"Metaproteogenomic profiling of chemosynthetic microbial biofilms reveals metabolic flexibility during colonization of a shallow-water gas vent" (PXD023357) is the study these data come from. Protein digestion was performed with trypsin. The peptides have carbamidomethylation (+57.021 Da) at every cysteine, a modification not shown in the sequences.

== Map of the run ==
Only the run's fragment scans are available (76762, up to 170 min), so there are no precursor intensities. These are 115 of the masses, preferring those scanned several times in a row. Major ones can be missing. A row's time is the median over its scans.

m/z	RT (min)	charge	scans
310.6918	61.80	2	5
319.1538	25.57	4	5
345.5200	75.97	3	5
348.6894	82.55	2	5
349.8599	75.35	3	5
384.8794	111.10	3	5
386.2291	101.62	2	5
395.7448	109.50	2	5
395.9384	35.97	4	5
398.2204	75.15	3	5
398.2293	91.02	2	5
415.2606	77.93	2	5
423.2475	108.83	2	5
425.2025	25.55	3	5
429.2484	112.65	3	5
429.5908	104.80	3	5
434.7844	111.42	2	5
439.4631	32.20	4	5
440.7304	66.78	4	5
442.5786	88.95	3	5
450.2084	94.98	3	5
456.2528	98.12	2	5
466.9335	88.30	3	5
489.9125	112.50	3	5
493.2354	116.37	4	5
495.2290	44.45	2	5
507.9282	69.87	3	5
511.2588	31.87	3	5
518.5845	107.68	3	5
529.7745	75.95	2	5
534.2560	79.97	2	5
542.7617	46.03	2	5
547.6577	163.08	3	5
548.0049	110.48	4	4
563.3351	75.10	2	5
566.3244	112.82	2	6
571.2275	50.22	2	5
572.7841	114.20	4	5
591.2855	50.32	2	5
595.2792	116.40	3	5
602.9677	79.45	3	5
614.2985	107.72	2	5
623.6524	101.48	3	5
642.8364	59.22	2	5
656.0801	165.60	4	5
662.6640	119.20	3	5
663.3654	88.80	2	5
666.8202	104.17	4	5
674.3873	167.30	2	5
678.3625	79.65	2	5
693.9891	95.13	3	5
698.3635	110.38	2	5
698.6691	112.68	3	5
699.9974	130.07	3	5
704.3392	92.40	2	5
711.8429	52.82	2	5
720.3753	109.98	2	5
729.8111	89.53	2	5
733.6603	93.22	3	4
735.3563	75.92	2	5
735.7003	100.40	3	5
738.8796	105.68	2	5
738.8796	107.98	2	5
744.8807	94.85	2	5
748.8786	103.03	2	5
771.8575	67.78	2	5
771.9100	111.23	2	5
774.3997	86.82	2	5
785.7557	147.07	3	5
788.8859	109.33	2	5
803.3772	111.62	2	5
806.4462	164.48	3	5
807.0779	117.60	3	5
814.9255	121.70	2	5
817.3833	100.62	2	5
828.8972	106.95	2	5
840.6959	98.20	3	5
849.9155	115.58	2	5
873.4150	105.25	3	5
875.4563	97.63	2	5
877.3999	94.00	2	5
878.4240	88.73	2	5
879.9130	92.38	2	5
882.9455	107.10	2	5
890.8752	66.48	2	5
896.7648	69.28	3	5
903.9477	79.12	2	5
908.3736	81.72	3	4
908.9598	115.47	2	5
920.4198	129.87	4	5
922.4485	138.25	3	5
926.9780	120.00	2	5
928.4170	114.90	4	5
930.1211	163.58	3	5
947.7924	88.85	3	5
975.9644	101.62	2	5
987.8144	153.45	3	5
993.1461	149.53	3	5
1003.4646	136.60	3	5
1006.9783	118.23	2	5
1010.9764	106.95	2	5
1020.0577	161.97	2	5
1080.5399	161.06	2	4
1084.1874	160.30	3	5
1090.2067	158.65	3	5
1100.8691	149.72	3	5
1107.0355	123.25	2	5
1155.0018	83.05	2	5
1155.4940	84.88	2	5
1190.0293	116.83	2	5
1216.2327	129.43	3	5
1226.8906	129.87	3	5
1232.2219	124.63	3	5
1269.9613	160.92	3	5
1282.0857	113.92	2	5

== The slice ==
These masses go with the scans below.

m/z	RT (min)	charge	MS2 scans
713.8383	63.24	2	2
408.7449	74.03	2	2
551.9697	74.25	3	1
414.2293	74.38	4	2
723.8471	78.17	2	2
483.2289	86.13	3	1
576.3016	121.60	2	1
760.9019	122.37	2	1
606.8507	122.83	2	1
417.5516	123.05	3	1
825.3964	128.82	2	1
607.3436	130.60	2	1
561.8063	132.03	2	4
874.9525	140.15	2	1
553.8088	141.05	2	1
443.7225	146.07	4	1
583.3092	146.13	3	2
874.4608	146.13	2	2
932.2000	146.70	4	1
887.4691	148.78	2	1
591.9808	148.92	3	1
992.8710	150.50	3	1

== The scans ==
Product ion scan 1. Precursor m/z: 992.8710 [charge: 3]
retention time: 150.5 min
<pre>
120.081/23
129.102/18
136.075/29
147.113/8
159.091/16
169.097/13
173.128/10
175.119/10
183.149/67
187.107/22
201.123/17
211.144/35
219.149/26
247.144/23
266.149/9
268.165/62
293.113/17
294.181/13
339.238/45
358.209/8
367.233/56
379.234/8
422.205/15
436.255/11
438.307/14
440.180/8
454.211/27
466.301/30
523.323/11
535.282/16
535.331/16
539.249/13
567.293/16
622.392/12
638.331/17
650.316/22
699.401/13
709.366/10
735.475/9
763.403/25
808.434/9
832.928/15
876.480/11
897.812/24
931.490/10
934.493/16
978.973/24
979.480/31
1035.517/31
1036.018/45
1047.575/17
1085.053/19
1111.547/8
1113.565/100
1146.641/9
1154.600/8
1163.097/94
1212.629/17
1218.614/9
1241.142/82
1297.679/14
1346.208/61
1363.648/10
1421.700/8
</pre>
Labelled peaks:
147.113  y1
294.181  y2
454.211  y3
567.293  y4
638.331  y5
709.366  y6
808.434  y7
1111.547  y10
1421.700  y13
832.928  y15²⁺
978.973  y17²⁺
1035.517  y18²⁺
1085.053  y19²⁺
1113.565  y20²⁺
1163.097  y21²⁺
1212.629  y22²⁺
1241.142  y23²⁺
1297.679  y24²⁺
1346.208  y25²⁺
897.812  y25³⁺
187.107  b2
129.102  y1-H2O
169.097  b2-H2O
268.165  b3-H2O
173.128  int. VT-CO
183.149  int. PI-CO
201.123  int. VT
211.144  int. PI
293.113  int. YE
367.233  int. VPIG
466.301  int. PIGVV
523.323  int. PIGVVG
120.081  immonium F
136.075  immonium Y
979.480  y17²⁺ M+1
1036.018  y18²⁺ M+1
Match: VSVPIGVVGVIYESRPNVTSDVAALCFK
Probability correct: 99%

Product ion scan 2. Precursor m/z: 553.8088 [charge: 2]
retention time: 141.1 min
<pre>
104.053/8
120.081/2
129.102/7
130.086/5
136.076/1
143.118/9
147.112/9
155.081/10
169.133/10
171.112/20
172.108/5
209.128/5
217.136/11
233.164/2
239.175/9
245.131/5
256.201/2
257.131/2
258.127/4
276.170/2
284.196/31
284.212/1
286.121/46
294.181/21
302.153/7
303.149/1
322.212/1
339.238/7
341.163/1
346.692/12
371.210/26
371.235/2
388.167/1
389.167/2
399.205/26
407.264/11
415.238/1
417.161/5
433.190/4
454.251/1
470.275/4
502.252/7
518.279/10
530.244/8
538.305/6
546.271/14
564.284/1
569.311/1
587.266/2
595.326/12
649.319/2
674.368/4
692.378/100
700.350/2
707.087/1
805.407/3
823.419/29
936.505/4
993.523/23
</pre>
Labelled peaks:
147.112  y1
294.181  y2
407.264  y3
538.305  y4
595.326  y5
692.378  y6
346.692  y6²⁺
823.419  y7
936.505  y8
993.523  y9
171.112  b2
284.196  b3
415.238  b4
569.311  b6
700.350  b7
129.102  y1-H2O
130.086  y1-NH3
276.170  y2-H2O
143.118  a2
256.201  a3
155.081  int. PG
217.136  int. IM-CO
245.131  int. IM
286.121  int. MPG
302.153  int. GIM
399.205  int. GIMP
417.161  int. MPGM
546.271  int. PGMIF
104.053  immonium M
120.081  immonium F
Match: IGIMPGMIFK
Probability correct: 99%

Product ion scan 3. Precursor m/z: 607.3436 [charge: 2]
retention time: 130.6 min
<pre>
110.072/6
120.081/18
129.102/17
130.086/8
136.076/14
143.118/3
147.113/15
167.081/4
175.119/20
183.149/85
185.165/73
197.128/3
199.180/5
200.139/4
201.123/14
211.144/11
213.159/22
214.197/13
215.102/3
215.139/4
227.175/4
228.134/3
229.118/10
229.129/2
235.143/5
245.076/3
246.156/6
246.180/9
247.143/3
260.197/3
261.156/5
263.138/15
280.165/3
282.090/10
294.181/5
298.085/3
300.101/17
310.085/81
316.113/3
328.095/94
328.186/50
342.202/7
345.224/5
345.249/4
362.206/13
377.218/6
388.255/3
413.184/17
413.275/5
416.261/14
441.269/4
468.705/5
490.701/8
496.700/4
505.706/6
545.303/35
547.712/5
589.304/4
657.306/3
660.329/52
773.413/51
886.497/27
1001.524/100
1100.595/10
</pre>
Labelled peaks:
175.119  y1
545.303  y5
660.329  y6
773.413  y7
886.497  y8
1001.524  y9
1100.595  y10
213.159  b2
328.186  b3
441.269  b4
185.165  a2
413.275  a4
199.180  int. II-CO
201.123  int. N[+0.9840]I-CO
215.102  int. VN[+0.9840]
227.175  int. II
229.118  int. N[+0.9840]I
342.202  int. N[+0.9840]II
Match: IVN[+0.9840]IIDVDGVR
Probability correct: 99%

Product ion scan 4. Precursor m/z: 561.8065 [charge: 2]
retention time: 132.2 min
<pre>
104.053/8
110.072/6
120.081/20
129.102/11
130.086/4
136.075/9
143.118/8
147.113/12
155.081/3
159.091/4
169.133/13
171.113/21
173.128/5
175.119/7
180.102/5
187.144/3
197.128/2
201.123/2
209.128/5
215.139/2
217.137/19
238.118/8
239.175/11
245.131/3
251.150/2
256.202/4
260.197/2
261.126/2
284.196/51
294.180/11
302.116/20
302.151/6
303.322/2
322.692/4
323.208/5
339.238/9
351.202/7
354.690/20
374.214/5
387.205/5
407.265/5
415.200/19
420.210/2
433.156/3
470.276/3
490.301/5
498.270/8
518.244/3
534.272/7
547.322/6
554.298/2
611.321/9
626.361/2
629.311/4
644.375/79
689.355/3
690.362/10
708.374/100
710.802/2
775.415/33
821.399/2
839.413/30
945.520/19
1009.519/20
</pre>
Relative to scan 2, the neutral mass is about 16.00 Da heavier. Shared peaks include scan 2's b2, b3, y1, y2 and y3. Shifted by that mass, divided by the ion's charge: that scan's y4 to 554.298, y5 to 611.321, y6 to 708.374, y6²⁺ to 354.690, y7 to 839.413.
Labelled peaks:
147.113  y1
294.180  y2
407.265  y3
554.298  y4
611.321  y5
708.374  y6
354.690  y6²⁺
839.413  y7
420.210  y7²⁺
1009.519  y9
171.113  b2
284.196  b3
129.102  y1-H2O
130.086  y1-NH3
490.301  y4-CH4SO
547.322  y5-CH4SO
644.375  y6-CH4SO
322.692  y6-CH4SO²⁺
775.415  y7-CH4SO
945.520  y9-CH4SO
143.118  a2
256.202  a3
155.081  int. PG
217.137  int. IM-CO
245.131  int. IM
261.126  int. M[+15.9949]I
302.116  int. PGM[+15.9949]
302.151  int. GIM
415.200  int. PGM[+15.9949]I
433.156  int. MPGM[+15.9949]
104.053  immonium M
120.081  immonium F
Match: IGIMPGM[+15.9949]IFK
Probability correct: 99%

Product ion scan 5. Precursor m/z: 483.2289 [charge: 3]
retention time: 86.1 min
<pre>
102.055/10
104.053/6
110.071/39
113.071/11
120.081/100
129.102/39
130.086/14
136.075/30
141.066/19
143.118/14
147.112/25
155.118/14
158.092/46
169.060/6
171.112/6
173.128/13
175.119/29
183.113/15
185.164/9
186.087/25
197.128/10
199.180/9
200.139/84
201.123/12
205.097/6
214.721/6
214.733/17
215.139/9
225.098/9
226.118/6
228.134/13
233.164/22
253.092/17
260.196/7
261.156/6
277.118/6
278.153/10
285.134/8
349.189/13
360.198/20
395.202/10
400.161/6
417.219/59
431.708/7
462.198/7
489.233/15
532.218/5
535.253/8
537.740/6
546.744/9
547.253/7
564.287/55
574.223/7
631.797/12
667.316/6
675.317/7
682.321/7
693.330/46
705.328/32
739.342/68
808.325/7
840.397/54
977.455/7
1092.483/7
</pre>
Labelled peaks:
175.119  y1
360.198  y4
417.219  y5
564.287  y6
693.330  y7
840.397  y8
977.455  y9
489.233  y9²⁺
1092.483  y10
546.744  y10²⁺
631.797  y12²⁺
667.316  y13²⁺
186.087  b2
675.317  y7-H2O
537.740  y10-H2O²⁺
169.060  b2-NH3
225.098  b3-H2O
158.092  a2
143.118  int. GI-CO
171.112  int. GI
205.097  int. FG
253.092  int. N[+0.9840]H
277.118  int. FE
285.134  int. HF
400.161  int. N[+0.9840]HF
102.055  immonium E
110.071  immonium H
120.081  immonium F
Match: NAGIN[+0.9840]HFEFGGGAR
Probability correct: 99%

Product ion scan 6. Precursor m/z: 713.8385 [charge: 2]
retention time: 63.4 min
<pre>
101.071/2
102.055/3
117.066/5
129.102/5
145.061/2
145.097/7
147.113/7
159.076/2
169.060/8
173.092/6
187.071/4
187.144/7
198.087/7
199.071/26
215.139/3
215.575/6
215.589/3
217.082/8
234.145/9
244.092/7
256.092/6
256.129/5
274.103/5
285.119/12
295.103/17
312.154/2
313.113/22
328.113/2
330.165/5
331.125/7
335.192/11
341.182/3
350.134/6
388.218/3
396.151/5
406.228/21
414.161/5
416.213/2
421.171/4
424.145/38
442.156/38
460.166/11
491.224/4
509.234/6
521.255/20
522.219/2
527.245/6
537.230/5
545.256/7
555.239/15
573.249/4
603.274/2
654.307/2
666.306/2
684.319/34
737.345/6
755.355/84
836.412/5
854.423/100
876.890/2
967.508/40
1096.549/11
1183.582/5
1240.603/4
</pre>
Labelled peaks: none
Match: no confident match

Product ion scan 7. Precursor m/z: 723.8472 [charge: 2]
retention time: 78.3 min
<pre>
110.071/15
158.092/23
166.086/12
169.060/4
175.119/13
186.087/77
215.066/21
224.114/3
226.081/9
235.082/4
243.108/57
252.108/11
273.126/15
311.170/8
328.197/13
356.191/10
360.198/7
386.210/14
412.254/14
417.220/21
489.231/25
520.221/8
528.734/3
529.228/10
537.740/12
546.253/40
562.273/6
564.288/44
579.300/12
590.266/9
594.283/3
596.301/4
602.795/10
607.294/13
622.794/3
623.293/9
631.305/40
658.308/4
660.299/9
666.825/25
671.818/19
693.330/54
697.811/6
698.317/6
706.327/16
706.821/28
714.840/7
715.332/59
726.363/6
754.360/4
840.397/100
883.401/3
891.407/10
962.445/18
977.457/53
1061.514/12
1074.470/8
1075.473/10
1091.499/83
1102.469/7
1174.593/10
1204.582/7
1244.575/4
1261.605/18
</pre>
Relative to scan 5, the neutral mass is about 0.99 Da lighter. Recurring here: scan 5's y1, y4, y5, y6, y7, y8, y9 and y9²⁺. Moved by the same mass, divided by the ion's charge: that scan's y10 to 1091.499, y10²⁺ to 546.253, y12²⁺ to 631.305, y13²⁺ to 666.825.
Labelled peaks:
175.119  y1
360.198  y4
417.220  y5
564.288  y6
693.330  y7
840.397  y8
977.457  y9
489.231  y9²⁺
1091.499  y10
546.253  y10²⁺
1204.582  y11
602.795  y11²⁺
1261.605  y12
631.305  y12²⁺
666.825  y13²⁺
186.087  b2
243.108  b3
356.191  b4
607.294  b6
754.360  b7
883.401  b8
1074.470  y10-NH3
537.740  y10-NH3²⁺
594.283  y11-NH3²⁺
1244.575  y12-NH3
622.794  y12-NH3²⁺
658.308  y13-NH3²⁺
169.060  b2-NH3
226.081  b3-NH3
590.266  b6-NH3
158.092  a2
328.197  a4
579.300  a6
726.363  a7
714.840  p-H2O²⁺
715.332  p-NH3²⁺
224.114  int. NH-CO
252.108  int. NH
110.071  immonium H
1075.473  y10-NH3 M+1
Match: NAGINHFEFGGGAR
Probability correct: 99%

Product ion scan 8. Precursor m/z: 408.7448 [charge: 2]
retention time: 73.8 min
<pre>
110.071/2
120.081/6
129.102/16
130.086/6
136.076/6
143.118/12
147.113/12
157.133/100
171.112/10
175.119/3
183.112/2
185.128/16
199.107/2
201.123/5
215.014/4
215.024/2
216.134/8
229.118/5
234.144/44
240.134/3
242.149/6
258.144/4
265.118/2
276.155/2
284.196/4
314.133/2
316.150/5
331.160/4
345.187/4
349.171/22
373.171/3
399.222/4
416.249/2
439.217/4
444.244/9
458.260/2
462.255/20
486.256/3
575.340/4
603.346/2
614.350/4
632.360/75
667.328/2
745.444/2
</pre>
Labelled peaks:
147.113  y1
234.144  y2
349.171  y3
462.255  y4
575.340  y5
632.360  y6
745.444  y7
185.128  b2
242.149  b3
129.102  y1-H2O
130.086  y1-NH3
216.134  y2-H2O
331.160  y3-H2O
444.244  y4-H2O
614.350  y6-H2O
157.133  a2
143.118  int. IG-CO
171.112  int. IG
201.123  int. LD-CO
229.118  int. LD
284.196  int. IGI
316.150  int. LDS
399.222  int. GILD
Match: AIGILDSK
Probability correct: 99%

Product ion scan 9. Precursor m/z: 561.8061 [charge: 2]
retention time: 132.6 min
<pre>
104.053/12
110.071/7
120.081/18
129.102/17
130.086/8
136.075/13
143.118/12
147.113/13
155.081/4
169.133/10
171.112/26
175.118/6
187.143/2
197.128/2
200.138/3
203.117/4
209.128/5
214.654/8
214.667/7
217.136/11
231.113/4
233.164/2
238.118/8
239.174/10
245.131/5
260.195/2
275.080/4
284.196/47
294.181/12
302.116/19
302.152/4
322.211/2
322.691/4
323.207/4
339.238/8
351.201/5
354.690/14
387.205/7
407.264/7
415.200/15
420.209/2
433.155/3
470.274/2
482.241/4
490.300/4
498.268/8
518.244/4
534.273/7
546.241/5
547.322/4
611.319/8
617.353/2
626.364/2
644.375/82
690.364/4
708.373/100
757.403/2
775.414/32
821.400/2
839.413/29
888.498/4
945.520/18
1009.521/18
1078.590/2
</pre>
The same precursor as scan 4 and at about the same time. The peaks in common include scan 4's y2, y3, y5, y6, y6²⁺, y7, y7²⁺ and y9.
Labelled peaks:
147.113  y1
294.181  y2
407.264  y3
611.319  y5
708.373  y6
354.690  y6²⁺
839.413  y7
420.209  y7²⁺
1009.521  y9
171.112  b2
284.196  b3
129.102  y1-H2O
130.086  y1-NH3
490.300  y4-CH4SO
547.322  y5-CH4SO
644.375  y6-CH4SO
322.691  y6-CH4SO²⁺
775.414  y7-CH4SO
888.498  y8-CH4SO
945.520  y9-CH4SO
143.118  a2
155.081  int. PG
217.136  int. IM-CO
245.131  int. IM
302.116  int. PGM[+15.9949]
302.152  int. GIM
415.200  int. PGM[+15.9949]I
433.155  int. MPGM[+15.9949]
104.053  immonium M
120.081  immonium F
Match: IGIMPGM[+15.9949]IFK
Probability correct: 99%

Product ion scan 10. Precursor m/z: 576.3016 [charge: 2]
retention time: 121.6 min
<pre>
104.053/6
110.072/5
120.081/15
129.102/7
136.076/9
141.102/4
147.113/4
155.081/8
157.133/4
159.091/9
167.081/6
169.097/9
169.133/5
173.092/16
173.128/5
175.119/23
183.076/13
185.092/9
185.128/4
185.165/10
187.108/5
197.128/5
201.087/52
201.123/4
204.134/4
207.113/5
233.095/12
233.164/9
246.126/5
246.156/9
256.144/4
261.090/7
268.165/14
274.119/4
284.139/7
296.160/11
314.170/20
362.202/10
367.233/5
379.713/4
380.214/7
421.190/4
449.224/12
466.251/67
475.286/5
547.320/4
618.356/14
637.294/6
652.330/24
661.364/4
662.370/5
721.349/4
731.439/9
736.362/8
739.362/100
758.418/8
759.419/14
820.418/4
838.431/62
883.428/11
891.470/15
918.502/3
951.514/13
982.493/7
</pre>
Labelled peaks:
175.119  y1
466.251  y4
652.330  y5
739.362  y6
838.431  y7
951.514  y8
201.087  b2
314.170  b3
449.224  y4-NH3
721.349  y6-H2O
820.418  y7-H2O
183.076  b2-H2O
296.160  b3-H2O
173.092  a2
155.081  int. PG
157.133  int. AI-CO
169.097  int. VS-H2O
185.128  int. AI
187.108  int. VS
256.144  int. WP-CO
274.119  int. SW
284.139  int. WP
110.072  immonium H
159.091  immonium W
Match: EAIVSWPGHR
Probability correct: 99%

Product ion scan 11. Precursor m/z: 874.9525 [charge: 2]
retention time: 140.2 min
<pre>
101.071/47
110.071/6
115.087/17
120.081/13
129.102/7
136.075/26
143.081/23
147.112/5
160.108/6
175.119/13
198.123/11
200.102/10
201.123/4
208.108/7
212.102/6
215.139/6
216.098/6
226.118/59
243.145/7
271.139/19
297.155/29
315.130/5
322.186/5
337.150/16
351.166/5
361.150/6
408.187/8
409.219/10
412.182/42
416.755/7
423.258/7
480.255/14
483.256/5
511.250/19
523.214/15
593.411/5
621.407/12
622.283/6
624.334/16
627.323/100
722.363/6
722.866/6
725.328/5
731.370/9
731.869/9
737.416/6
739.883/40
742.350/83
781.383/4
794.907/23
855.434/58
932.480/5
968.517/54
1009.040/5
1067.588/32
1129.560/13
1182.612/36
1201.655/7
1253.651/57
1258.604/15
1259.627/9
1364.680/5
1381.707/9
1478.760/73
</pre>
Labelled peaks:
175.119  y1
322.186  y2
409.219  y3
480.255  y4
627.323  y5
742.350  y6
855.434  y7
968.517  y8
1067.588  y9
1182.612  y10
1253.651  y11
1381.707  y12
1478.760  y13
739.883  y13²⁺
143.081  b2
271.139  b3
781.383  b8
725.328  y6-NH3
1364.680  y12-NH3
731.370  y13-NH3²⁺
794.907  y14-H2O²⁺
351.166  b4-NH3
115.087  a2
243.145  a3
198.123  int. QP-CO
200.102  int. AQ
226.118  int. QP
297.155  int. AQP
315.130  int. QAD
412.182  int. PQAD
511.250  int. PQADV
624.334  int. PQADVL
101.071  immonium Q
120.081  immonium F
731.869  y13-NH3²⁺ M+1
Match: AAQPQADVLLN[+0.9840]FASFR
Probability correct: 99%

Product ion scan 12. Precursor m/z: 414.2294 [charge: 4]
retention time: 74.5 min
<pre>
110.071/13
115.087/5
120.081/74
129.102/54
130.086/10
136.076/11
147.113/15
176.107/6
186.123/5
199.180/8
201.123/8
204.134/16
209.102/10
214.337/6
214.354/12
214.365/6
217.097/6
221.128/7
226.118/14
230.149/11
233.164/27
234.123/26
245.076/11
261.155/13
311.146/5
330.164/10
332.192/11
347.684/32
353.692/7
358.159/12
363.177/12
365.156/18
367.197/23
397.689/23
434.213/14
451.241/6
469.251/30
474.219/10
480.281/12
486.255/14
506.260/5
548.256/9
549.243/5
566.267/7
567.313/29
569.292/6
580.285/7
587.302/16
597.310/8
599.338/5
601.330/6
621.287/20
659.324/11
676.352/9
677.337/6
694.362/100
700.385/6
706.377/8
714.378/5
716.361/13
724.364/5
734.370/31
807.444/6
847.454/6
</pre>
Labelled peaks:
147.113  y1
332.192  y3
469.251  y4
597.310  y5
694.362  y6
347.684  y6²⁺
807.444  y7
734.370  b6
847.454  b7
129.102  y1-H2O
130.086  y1-NH3
451.241  y4-H2O
580.285  y5-NH3
677.337  y6-NH3
601.330  b5-H2O
716.361  b6-H2O
233.164  a2
706.377  a6
209.102  int. HA
226.118  int. PQ
230.149  int. TK
245.076  int. ED
358.159  int. EDI
363.177  int. PQH
434.213  int. PQHA
474.219  int. TKED
486.255  int. KEDI
506.260  int. FTKE
548.256  int. PQHAN
110.071  immonium H
120.081  immonium F
Match: LFTKEDIIPQHANK
Probability correct: 99%

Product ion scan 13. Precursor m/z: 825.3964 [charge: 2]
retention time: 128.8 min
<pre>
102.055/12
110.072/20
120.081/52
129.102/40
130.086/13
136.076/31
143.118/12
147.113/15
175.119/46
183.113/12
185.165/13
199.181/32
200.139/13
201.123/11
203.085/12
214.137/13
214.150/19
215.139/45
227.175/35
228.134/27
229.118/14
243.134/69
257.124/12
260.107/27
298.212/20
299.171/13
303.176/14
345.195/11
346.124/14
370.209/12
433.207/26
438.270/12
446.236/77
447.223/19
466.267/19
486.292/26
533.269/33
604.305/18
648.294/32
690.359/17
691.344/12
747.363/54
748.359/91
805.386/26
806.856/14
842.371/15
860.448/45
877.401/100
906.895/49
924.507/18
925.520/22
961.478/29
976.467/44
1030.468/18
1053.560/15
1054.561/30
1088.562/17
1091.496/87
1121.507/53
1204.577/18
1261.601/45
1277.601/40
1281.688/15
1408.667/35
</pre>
Labelled peaks:
175.119  y1
446.236  y4
690.359  y6
805.386  y7
961.478  y9
1121.507  y10
1277.601  y12
203.085  b2
260.107  b3
Match: AMGLGVCGVDMIPSSR
Probability correct: 85%

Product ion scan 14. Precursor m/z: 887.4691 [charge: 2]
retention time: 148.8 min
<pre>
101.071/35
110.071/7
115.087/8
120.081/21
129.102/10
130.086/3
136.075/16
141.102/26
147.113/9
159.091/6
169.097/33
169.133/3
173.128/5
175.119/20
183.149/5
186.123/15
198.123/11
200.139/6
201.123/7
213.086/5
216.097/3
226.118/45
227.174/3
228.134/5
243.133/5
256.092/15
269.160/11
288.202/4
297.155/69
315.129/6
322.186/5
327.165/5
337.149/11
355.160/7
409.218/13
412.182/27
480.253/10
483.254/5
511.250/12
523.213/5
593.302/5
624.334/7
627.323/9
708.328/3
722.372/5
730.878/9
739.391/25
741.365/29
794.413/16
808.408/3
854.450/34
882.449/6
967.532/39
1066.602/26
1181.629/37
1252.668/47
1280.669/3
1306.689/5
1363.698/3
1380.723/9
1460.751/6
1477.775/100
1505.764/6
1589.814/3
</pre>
Against scan 11, this peptide measures about 25.03 Da heavier. The peaks in common include scan 11's y1, y2, y3, y4 and y5.
Labelled peaks:
175.119  y1
322.186  y2
409.218  y3
480.253  y4
627.323  y5
741.365  y6
854.450  y7
967.532  y8
1066.602  y9
1181.629  y10
1252.668  y11
1380.723  y12
1477.775  y13
739.391  y13²⁺
169.097  b2
297.155  b3
593.302  b6
708.328  b7
1363.698  y12-NH3
1460.751  y13-NH3
730.878  y13-NH3²⁺
794.413  y14-H2O²⁺
141.102  a2
269.160  a3
198.123  int. QP-CO
200.139  int. LN-CO
226.118  int. QP
227.174  int. LL
228.134  int. LN
315.129  int. QAD
412.182  int. PQAD
511.250  int. PQADV
624.334  int. PQADVL
101.071  immonium Q
120.081  immonium F
Match: [+26.0157]-AAQPQADVLLNFASFR
Probability correct: 85%

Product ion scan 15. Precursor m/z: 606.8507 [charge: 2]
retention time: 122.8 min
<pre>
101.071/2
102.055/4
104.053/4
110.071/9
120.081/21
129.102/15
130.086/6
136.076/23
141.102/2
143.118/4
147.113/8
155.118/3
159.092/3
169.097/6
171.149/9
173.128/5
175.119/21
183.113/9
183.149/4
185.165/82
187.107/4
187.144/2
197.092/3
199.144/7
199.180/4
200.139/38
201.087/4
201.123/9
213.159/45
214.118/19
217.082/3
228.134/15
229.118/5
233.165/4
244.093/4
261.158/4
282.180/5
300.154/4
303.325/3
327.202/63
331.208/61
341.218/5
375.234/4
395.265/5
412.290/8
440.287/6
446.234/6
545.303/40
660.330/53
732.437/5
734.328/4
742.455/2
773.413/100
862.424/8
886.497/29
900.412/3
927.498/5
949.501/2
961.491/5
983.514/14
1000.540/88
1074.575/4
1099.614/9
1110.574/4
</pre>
Against scan 3, the neutral mass is about 0.99 Da lighter. The peaks in common include that scan's b2, y1, y5, y6, y7 and y8. Shifted by that mass: that scan's b3 to 327.202, b4 to 440.287, y9 to 1000.540, y10 to 1099.614.
Labelled peaks:
175.119  y1
331.208  y3
446.234  y4
545.303  y5
660.330  y6
773.413  y7
886.497  y8
1000.540  y9
1099.614  y10
213.159  b2
327.202  b3
440.287  b4
983.514  y9-NH3
185.165  a2
412.290  a4
200.139  int. NI-CO
201.123  int. ID-CO
214.118  int. VN
228.134  int. NI
229.118  int. ID
341.218  int. NII
Match: IVNIIDVDGVR
Probability correct: 99%

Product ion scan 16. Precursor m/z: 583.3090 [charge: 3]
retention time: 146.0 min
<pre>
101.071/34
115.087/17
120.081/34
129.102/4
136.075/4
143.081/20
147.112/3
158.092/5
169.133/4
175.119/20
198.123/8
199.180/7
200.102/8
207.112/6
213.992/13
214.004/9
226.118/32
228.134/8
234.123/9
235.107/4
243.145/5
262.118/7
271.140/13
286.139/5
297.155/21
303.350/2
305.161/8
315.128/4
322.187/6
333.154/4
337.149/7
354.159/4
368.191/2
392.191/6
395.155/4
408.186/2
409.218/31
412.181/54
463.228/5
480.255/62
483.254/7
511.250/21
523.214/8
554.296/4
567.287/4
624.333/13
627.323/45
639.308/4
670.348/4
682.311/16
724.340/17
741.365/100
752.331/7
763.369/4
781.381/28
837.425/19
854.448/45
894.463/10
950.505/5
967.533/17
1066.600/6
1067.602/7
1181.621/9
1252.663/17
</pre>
Against scan 11, this peptide measures about 0.99 Da lighter. Shared peaks include scan 11's b2, b3, b8, y1, y2, y3, y4 and y5. Shifted by that mass: scan 11's y6 to 741.365, y7 to 854.448, y8 to 967.533, y9 to 1066.600, y10 to 1181.621.
Labelled peaks:
175.119  y1
322.187  y2
409.218  y3
480.255  y4
627.323  y5
741.365  y6
854.448  y7
967.533  y8
1066.600  y9
1181.621  y10
1252.663  y11
143.081  b2
271.140  b3
368.191  b4
567.287  b6
682.311  b7
781.381  b8
894.463  b9
158.092  y1-NH3
305.161  y2-NH3
392.191  y3-NH3
463.228  y4-NH3
724.340  y6-NH3
837.425  y7-NH3
950.505  y8-NH3
763.369  b8-H2O
115.087  a2
243.145  a3
198.123  int. QP-CO
200.102  int. AQ
207.112  int. SF-CO
226.118  int. QP
228.134  int. LN
234.123  int. NF-CO
235.107  int. SF
262.118  int. NF
286.139  int. ADV
297.155  int. AQP
315.128  int. QAD
333.154  int. NFA
412.181  int. PQAD
511.250  int. PQADV
624.333  int. PQADVL
101.071  immonium Q
120.081  immonium F
1067.602  y9 M+1
Match: AAQPQADVLLNFASFR
Probability correct: 99%

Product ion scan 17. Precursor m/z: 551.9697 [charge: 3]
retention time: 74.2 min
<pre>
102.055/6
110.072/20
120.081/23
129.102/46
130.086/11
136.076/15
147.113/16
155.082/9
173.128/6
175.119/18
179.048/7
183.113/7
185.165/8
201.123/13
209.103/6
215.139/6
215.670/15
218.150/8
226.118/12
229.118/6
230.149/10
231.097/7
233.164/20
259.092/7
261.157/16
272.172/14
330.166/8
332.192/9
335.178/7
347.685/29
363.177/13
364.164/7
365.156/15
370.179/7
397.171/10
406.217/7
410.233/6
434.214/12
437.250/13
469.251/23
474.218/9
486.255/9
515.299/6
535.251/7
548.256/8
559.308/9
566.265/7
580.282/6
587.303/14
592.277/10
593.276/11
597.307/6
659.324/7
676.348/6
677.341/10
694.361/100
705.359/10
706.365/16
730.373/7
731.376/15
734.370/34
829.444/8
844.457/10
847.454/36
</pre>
The same neutral mass as scan 12, at another charge and at about the same time. The peaks in common include scan 12's b6, b7, y1, y3, y4, y5, y6 and y6²⁺.
Labelled peaks:
147.113  y1
332.192  y3
469.251  y4
597.307  y5
694.361  y6
347.685  y6²⁺
261.157  b2
734.370  b6
847.454  b7
129.102  y1-H2O
130.086  y1-NH3
580.282  y5-NH3
677.341  y6-NH3
829.444  b7-H2O
233.164  a2
201.123  int. DI-CO
209.103  int. HA
226.118  int. PQ
229.118  int. DI
230.149  int. TK
363.177  int. PQH
434.214  int. PQHA
474.218  int. TKED
486.255  int. KEDI
548.256  int. PQHAN
102.055  immonium E
110.072  immonium H
120.081  immonium F
Match: LFTKEDIIPQHANK
Probability correct: 98%

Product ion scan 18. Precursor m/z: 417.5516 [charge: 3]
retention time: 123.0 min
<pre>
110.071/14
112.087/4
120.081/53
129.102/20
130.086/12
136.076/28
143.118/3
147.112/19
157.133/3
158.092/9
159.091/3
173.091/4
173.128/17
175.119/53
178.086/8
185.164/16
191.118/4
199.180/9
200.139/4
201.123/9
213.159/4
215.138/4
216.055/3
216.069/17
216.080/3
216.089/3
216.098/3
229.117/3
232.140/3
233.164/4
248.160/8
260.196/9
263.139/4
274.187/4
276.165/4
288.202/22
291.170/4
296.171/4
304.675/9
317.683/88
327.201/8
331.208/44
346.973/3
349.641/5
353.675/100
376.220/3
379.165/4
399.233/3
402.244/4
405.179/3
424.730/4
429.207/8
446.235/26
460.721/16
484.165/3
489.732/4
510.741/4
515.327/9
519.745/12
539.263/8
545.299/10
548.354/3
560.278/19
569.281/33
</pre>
Relative to scan 15, this peptide measures about 37.95 Da heavier. The peaks in common include that scan's b2, b3, y1, y3, y4 and y5.
Labelled peaks:
175.119  y1
274.187  y2
331.208  y3
446.235  y4
545.299  y5
349.641  y6²⁺
519.745  y9²⁺
569.281  y10²⁺
213.159  b2
327.201  b3
158.092  y1-NH3
429.207  y4-NH3
510.741  y9-H2O²⁺
560.278  y10-H2O²⁺
185.164  a2
112.087  immonium R-NH3
Match: IVNIIDVDGVR and a calcium ion in place of two protons (+37.947 Da), position not fixed by the fragments
Probability correct: 90%

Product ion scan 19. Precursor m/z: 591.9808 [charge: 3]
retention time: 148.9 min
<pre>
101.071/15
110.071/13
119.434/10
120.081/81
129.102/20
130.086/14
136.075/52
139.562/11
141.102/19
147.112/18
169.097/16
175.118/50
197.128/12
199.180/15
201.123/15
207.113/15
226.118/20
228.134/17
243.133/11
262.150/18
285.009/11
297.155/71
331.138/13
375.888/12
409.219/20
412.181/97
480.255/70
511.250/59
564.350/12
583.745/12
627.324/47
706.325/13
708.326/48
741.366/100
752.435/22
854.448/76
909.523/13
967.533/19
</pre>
The same neutral mass as scan 14, at another charge and at about the same time. The peaks in common include scan 14's b7, y1, y3, y4, y5, y6, y7 and y8.
Labelled peaks:
175.118  y1
409.219  y3
480.255  y4
627.324  y5
741.366  y6
854.448  y7
967.533  y8
169.097  b2
297.155  b3
708.326  b7
141.102  a2
226.118  int. QP
228.134  int. LN
412.181  int. PQAD
511.250  int. PQADV
101.071  immonium Q
120.081  immonium F
Match: [+26.0157]-AAQPQADVLLNFASFR
Probability correct: 85%

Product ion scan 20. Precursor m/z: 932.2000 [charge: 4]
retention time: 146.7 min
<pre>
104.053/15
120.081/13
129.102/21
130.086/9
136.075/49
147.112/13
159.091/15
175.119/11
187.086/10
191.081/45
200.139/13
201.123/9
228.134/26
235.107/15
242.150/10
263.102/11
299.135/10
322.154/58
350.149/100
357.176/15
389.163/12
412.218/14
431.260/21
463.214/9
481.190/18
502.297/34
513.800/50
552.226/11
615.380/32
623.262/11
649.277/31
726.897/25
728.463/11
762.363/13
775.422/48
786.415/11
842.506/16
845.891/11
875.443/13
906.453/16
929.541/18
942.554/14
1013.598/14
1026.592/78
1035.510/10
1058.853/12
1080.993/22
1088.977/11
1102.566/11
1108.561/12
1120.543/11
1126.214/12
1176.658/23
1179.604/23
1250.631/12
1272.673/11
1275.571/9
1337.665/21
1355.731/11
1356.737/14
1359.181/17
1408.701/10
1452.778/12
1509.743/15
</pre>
Labelled peaks: none
Match: not identified

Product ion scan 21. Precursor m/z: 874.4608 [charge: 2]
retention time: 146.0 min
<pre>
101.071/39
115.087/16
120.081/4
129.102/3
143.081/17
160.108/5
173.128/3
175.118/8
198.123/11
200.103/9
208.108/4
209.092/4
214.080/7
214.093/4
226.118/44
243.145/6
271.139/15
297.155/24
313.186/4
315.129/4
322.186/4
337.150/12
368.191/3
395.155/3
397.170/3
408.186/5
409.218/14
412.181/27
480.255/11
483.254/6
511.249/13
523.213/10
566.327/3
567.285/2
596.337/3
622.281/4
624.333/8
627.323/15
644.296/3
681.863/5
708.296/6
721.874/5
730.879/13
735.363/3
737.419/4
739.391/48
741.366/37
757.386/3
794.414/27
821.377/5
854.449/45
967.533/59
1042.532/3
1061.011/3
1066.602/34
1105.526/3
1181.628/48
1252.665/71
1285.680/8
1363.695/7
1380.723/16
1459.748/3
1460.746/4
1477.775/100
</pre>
Same neutral mass as scan 16, in a different charge state and at about the same time. Shared peaks include that scan's y4, y5, y6, y7, y8, y9, y10 and y11.
Labelled peaks:
175.118  y1
322.186  y2
409.218  y3
480.255  y4
627.323  y5
741.366  y6
854.449  y7
967.533  y8
1066.602  y9
1181.628  y10
1252.665  y11
1380.723  y12
1477.775  y13
739.391  y13²⁺
143.081  b2
271.139  b3
368.191  b4
567.285  b6
1363.695  y12-NH3
681.863  y12-H2O²⁺
1460.746  y13-NH3
730.879  y13-NH3²⁺
794.414  y14-H2O²⁺
115.087  a2
243.145  a3
198.123  int. QP-CO
200.103  int. AQ
226.118  int. QP
297.155  int. AQP
315.129  int. QAD
412.181  int. PQAD
511.249  int. PQADV
624.333  int. PQADVL
101.071  immonium Q
120.081  immonium F
Match: AAQPQADVLLNFASFR
Probability correct: 99%

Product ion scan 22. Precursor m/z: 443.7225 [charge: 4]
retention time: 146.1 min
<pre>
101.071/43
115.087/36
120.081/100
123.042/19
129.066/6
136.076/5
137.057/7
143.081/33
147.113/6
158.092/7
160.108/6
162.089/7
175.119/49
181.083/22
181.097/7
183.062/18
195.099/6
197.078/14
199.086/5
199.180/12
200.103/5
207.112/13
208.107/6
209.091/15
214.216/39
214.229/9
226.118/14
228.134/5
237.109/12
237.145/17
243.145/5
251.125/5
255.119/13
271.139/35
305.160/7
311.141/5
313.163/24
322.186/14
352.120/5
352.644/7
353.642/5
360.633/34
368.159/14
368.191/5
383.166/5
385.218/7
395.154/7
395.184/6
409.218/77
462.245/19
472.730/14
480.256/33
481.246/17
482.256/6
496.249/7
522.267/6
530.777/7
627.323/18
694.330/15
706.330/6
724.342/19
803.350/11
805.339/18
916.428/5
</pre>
Relative to scan 21, the neutral mass is about 23.95 Da heavier. Recurring here: that scan's b2, b3, b4, y1, y2, y3, y4 and y5.
Labelled peaks:
175.119  y1
322.186  y2
409.218  y3
480.256  y4
627.323  y5
143.081  b2
271.139  b3
368.191  b4
496.249  b5
805.339  b8
158.092  y1-NH3
305.160  y2-NH3
462.245  y4-H2O
724.342  y6-NH3
694.330  y12-NH3²⁺
115.087  a2
243.145  a3
200.103  int. AQ
226.118  int. QP
228.134  int. LN
101.071  immonium Q
120.081  immonium F
Match: AAQPQADVLLNFASFR, carrying an aluminium ion in place of three protons (+23.958 Da) at an undetermined site
Probability correct: 90%

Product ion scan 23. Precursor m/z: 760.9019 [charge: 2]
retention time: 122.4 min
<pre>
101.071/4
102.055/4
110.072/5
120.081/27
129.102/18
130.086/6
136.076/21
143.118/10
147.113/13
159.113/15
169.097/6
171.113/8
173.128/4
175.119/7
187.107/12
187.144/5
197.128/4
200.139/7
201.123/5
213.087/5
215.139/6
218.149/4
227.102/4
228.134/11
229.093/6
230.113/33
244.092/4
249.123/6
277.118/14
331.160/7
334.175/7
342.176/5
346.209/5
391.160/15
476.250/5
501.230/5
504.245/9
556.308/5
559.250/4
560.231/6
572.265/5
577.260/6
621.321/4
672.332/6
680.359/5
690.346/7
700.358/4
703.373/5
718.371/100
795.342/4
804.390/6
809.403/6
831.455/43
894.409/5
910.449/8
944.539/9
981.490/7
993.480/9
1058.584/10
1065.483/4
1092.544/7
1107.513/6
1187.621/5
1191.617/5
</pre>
Labelled peaks:
147.113  y1
218.149  y2
346.209  y4
621.321  y7
718.371  y8
831.455  y9
944.539  y10
1058.584  y11
1187.621  y12
187.107  b2
334.175  b3
577.260  b5
690.346  b6
129.102  y1-H2O
130.086  y1-NH3
200.139  y2-H2O
201.123  y2-NH3
700.358  y8-H2O
169.097  b2-H2O
559.250  b5-H2O
560.231  b5-NH3
672.332  b6-H2O
159.113  a2
228.134  int. NI
230.113  int. TGA
244.092  int. EN
249.123  int. FE-CO
277.118  int. FE
391.160  int. FEN
501.230  int. PSSTGA
504.245  int. FENI
102.055  immonium E
120.081  immonium F
Match: SVFENIIPSSTGAAK
Probability correct: 99%

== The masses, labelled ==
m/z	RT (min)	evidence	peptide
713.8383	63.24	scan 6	unknown
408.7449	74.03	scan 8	AIGILDSK
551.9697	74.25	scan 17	LFTKEDIIPQHANK
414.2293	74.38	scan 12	LFTKEDIIPQHANK
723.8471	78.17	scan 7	NAGINHFEFGGGAR
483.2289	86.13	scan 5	NAGIN[+0.9840]HFEFGGGAR
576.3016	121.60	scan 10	EAIVSWPGHR
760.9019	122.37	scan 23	SVFENIIPSSTGAAK
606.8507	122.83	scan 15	IVNIIDVDGVR
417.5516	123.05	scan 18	IVNIIDVDGVR with a calcium ion in place of two protons (+37.947 Da) (unlocalised)
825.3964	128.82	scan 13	AMGLGVCGVDMIPSSR
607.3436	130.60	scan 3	IVN[+0.9840]IIDVDGVR
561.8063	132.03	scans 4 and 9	IGIMPGM[+15.9949]IFK
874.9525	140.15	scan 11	AAQPQADVLLN[+0.9840]FASFR
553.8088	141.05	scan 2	IGIMPGMIFK
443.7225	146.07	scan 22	AAQPQADVLLNFASFR plus an aluminium ion in place of three protons (+23.958 Da), site not determined
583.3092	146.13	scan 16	AAQPQADVLLNFASFR
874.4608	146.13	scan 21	AAQPQADVLLNFASFR
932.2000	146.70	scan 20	unknown
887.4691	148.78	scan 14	[+26.0157]-AAQPQADVLLNFASFR
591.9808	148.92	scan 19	[+26.0157]-AAQPQADVLLNFASFR
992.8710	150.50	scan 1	VSVPIGVVGVIYESRPNVTSDVAALCFK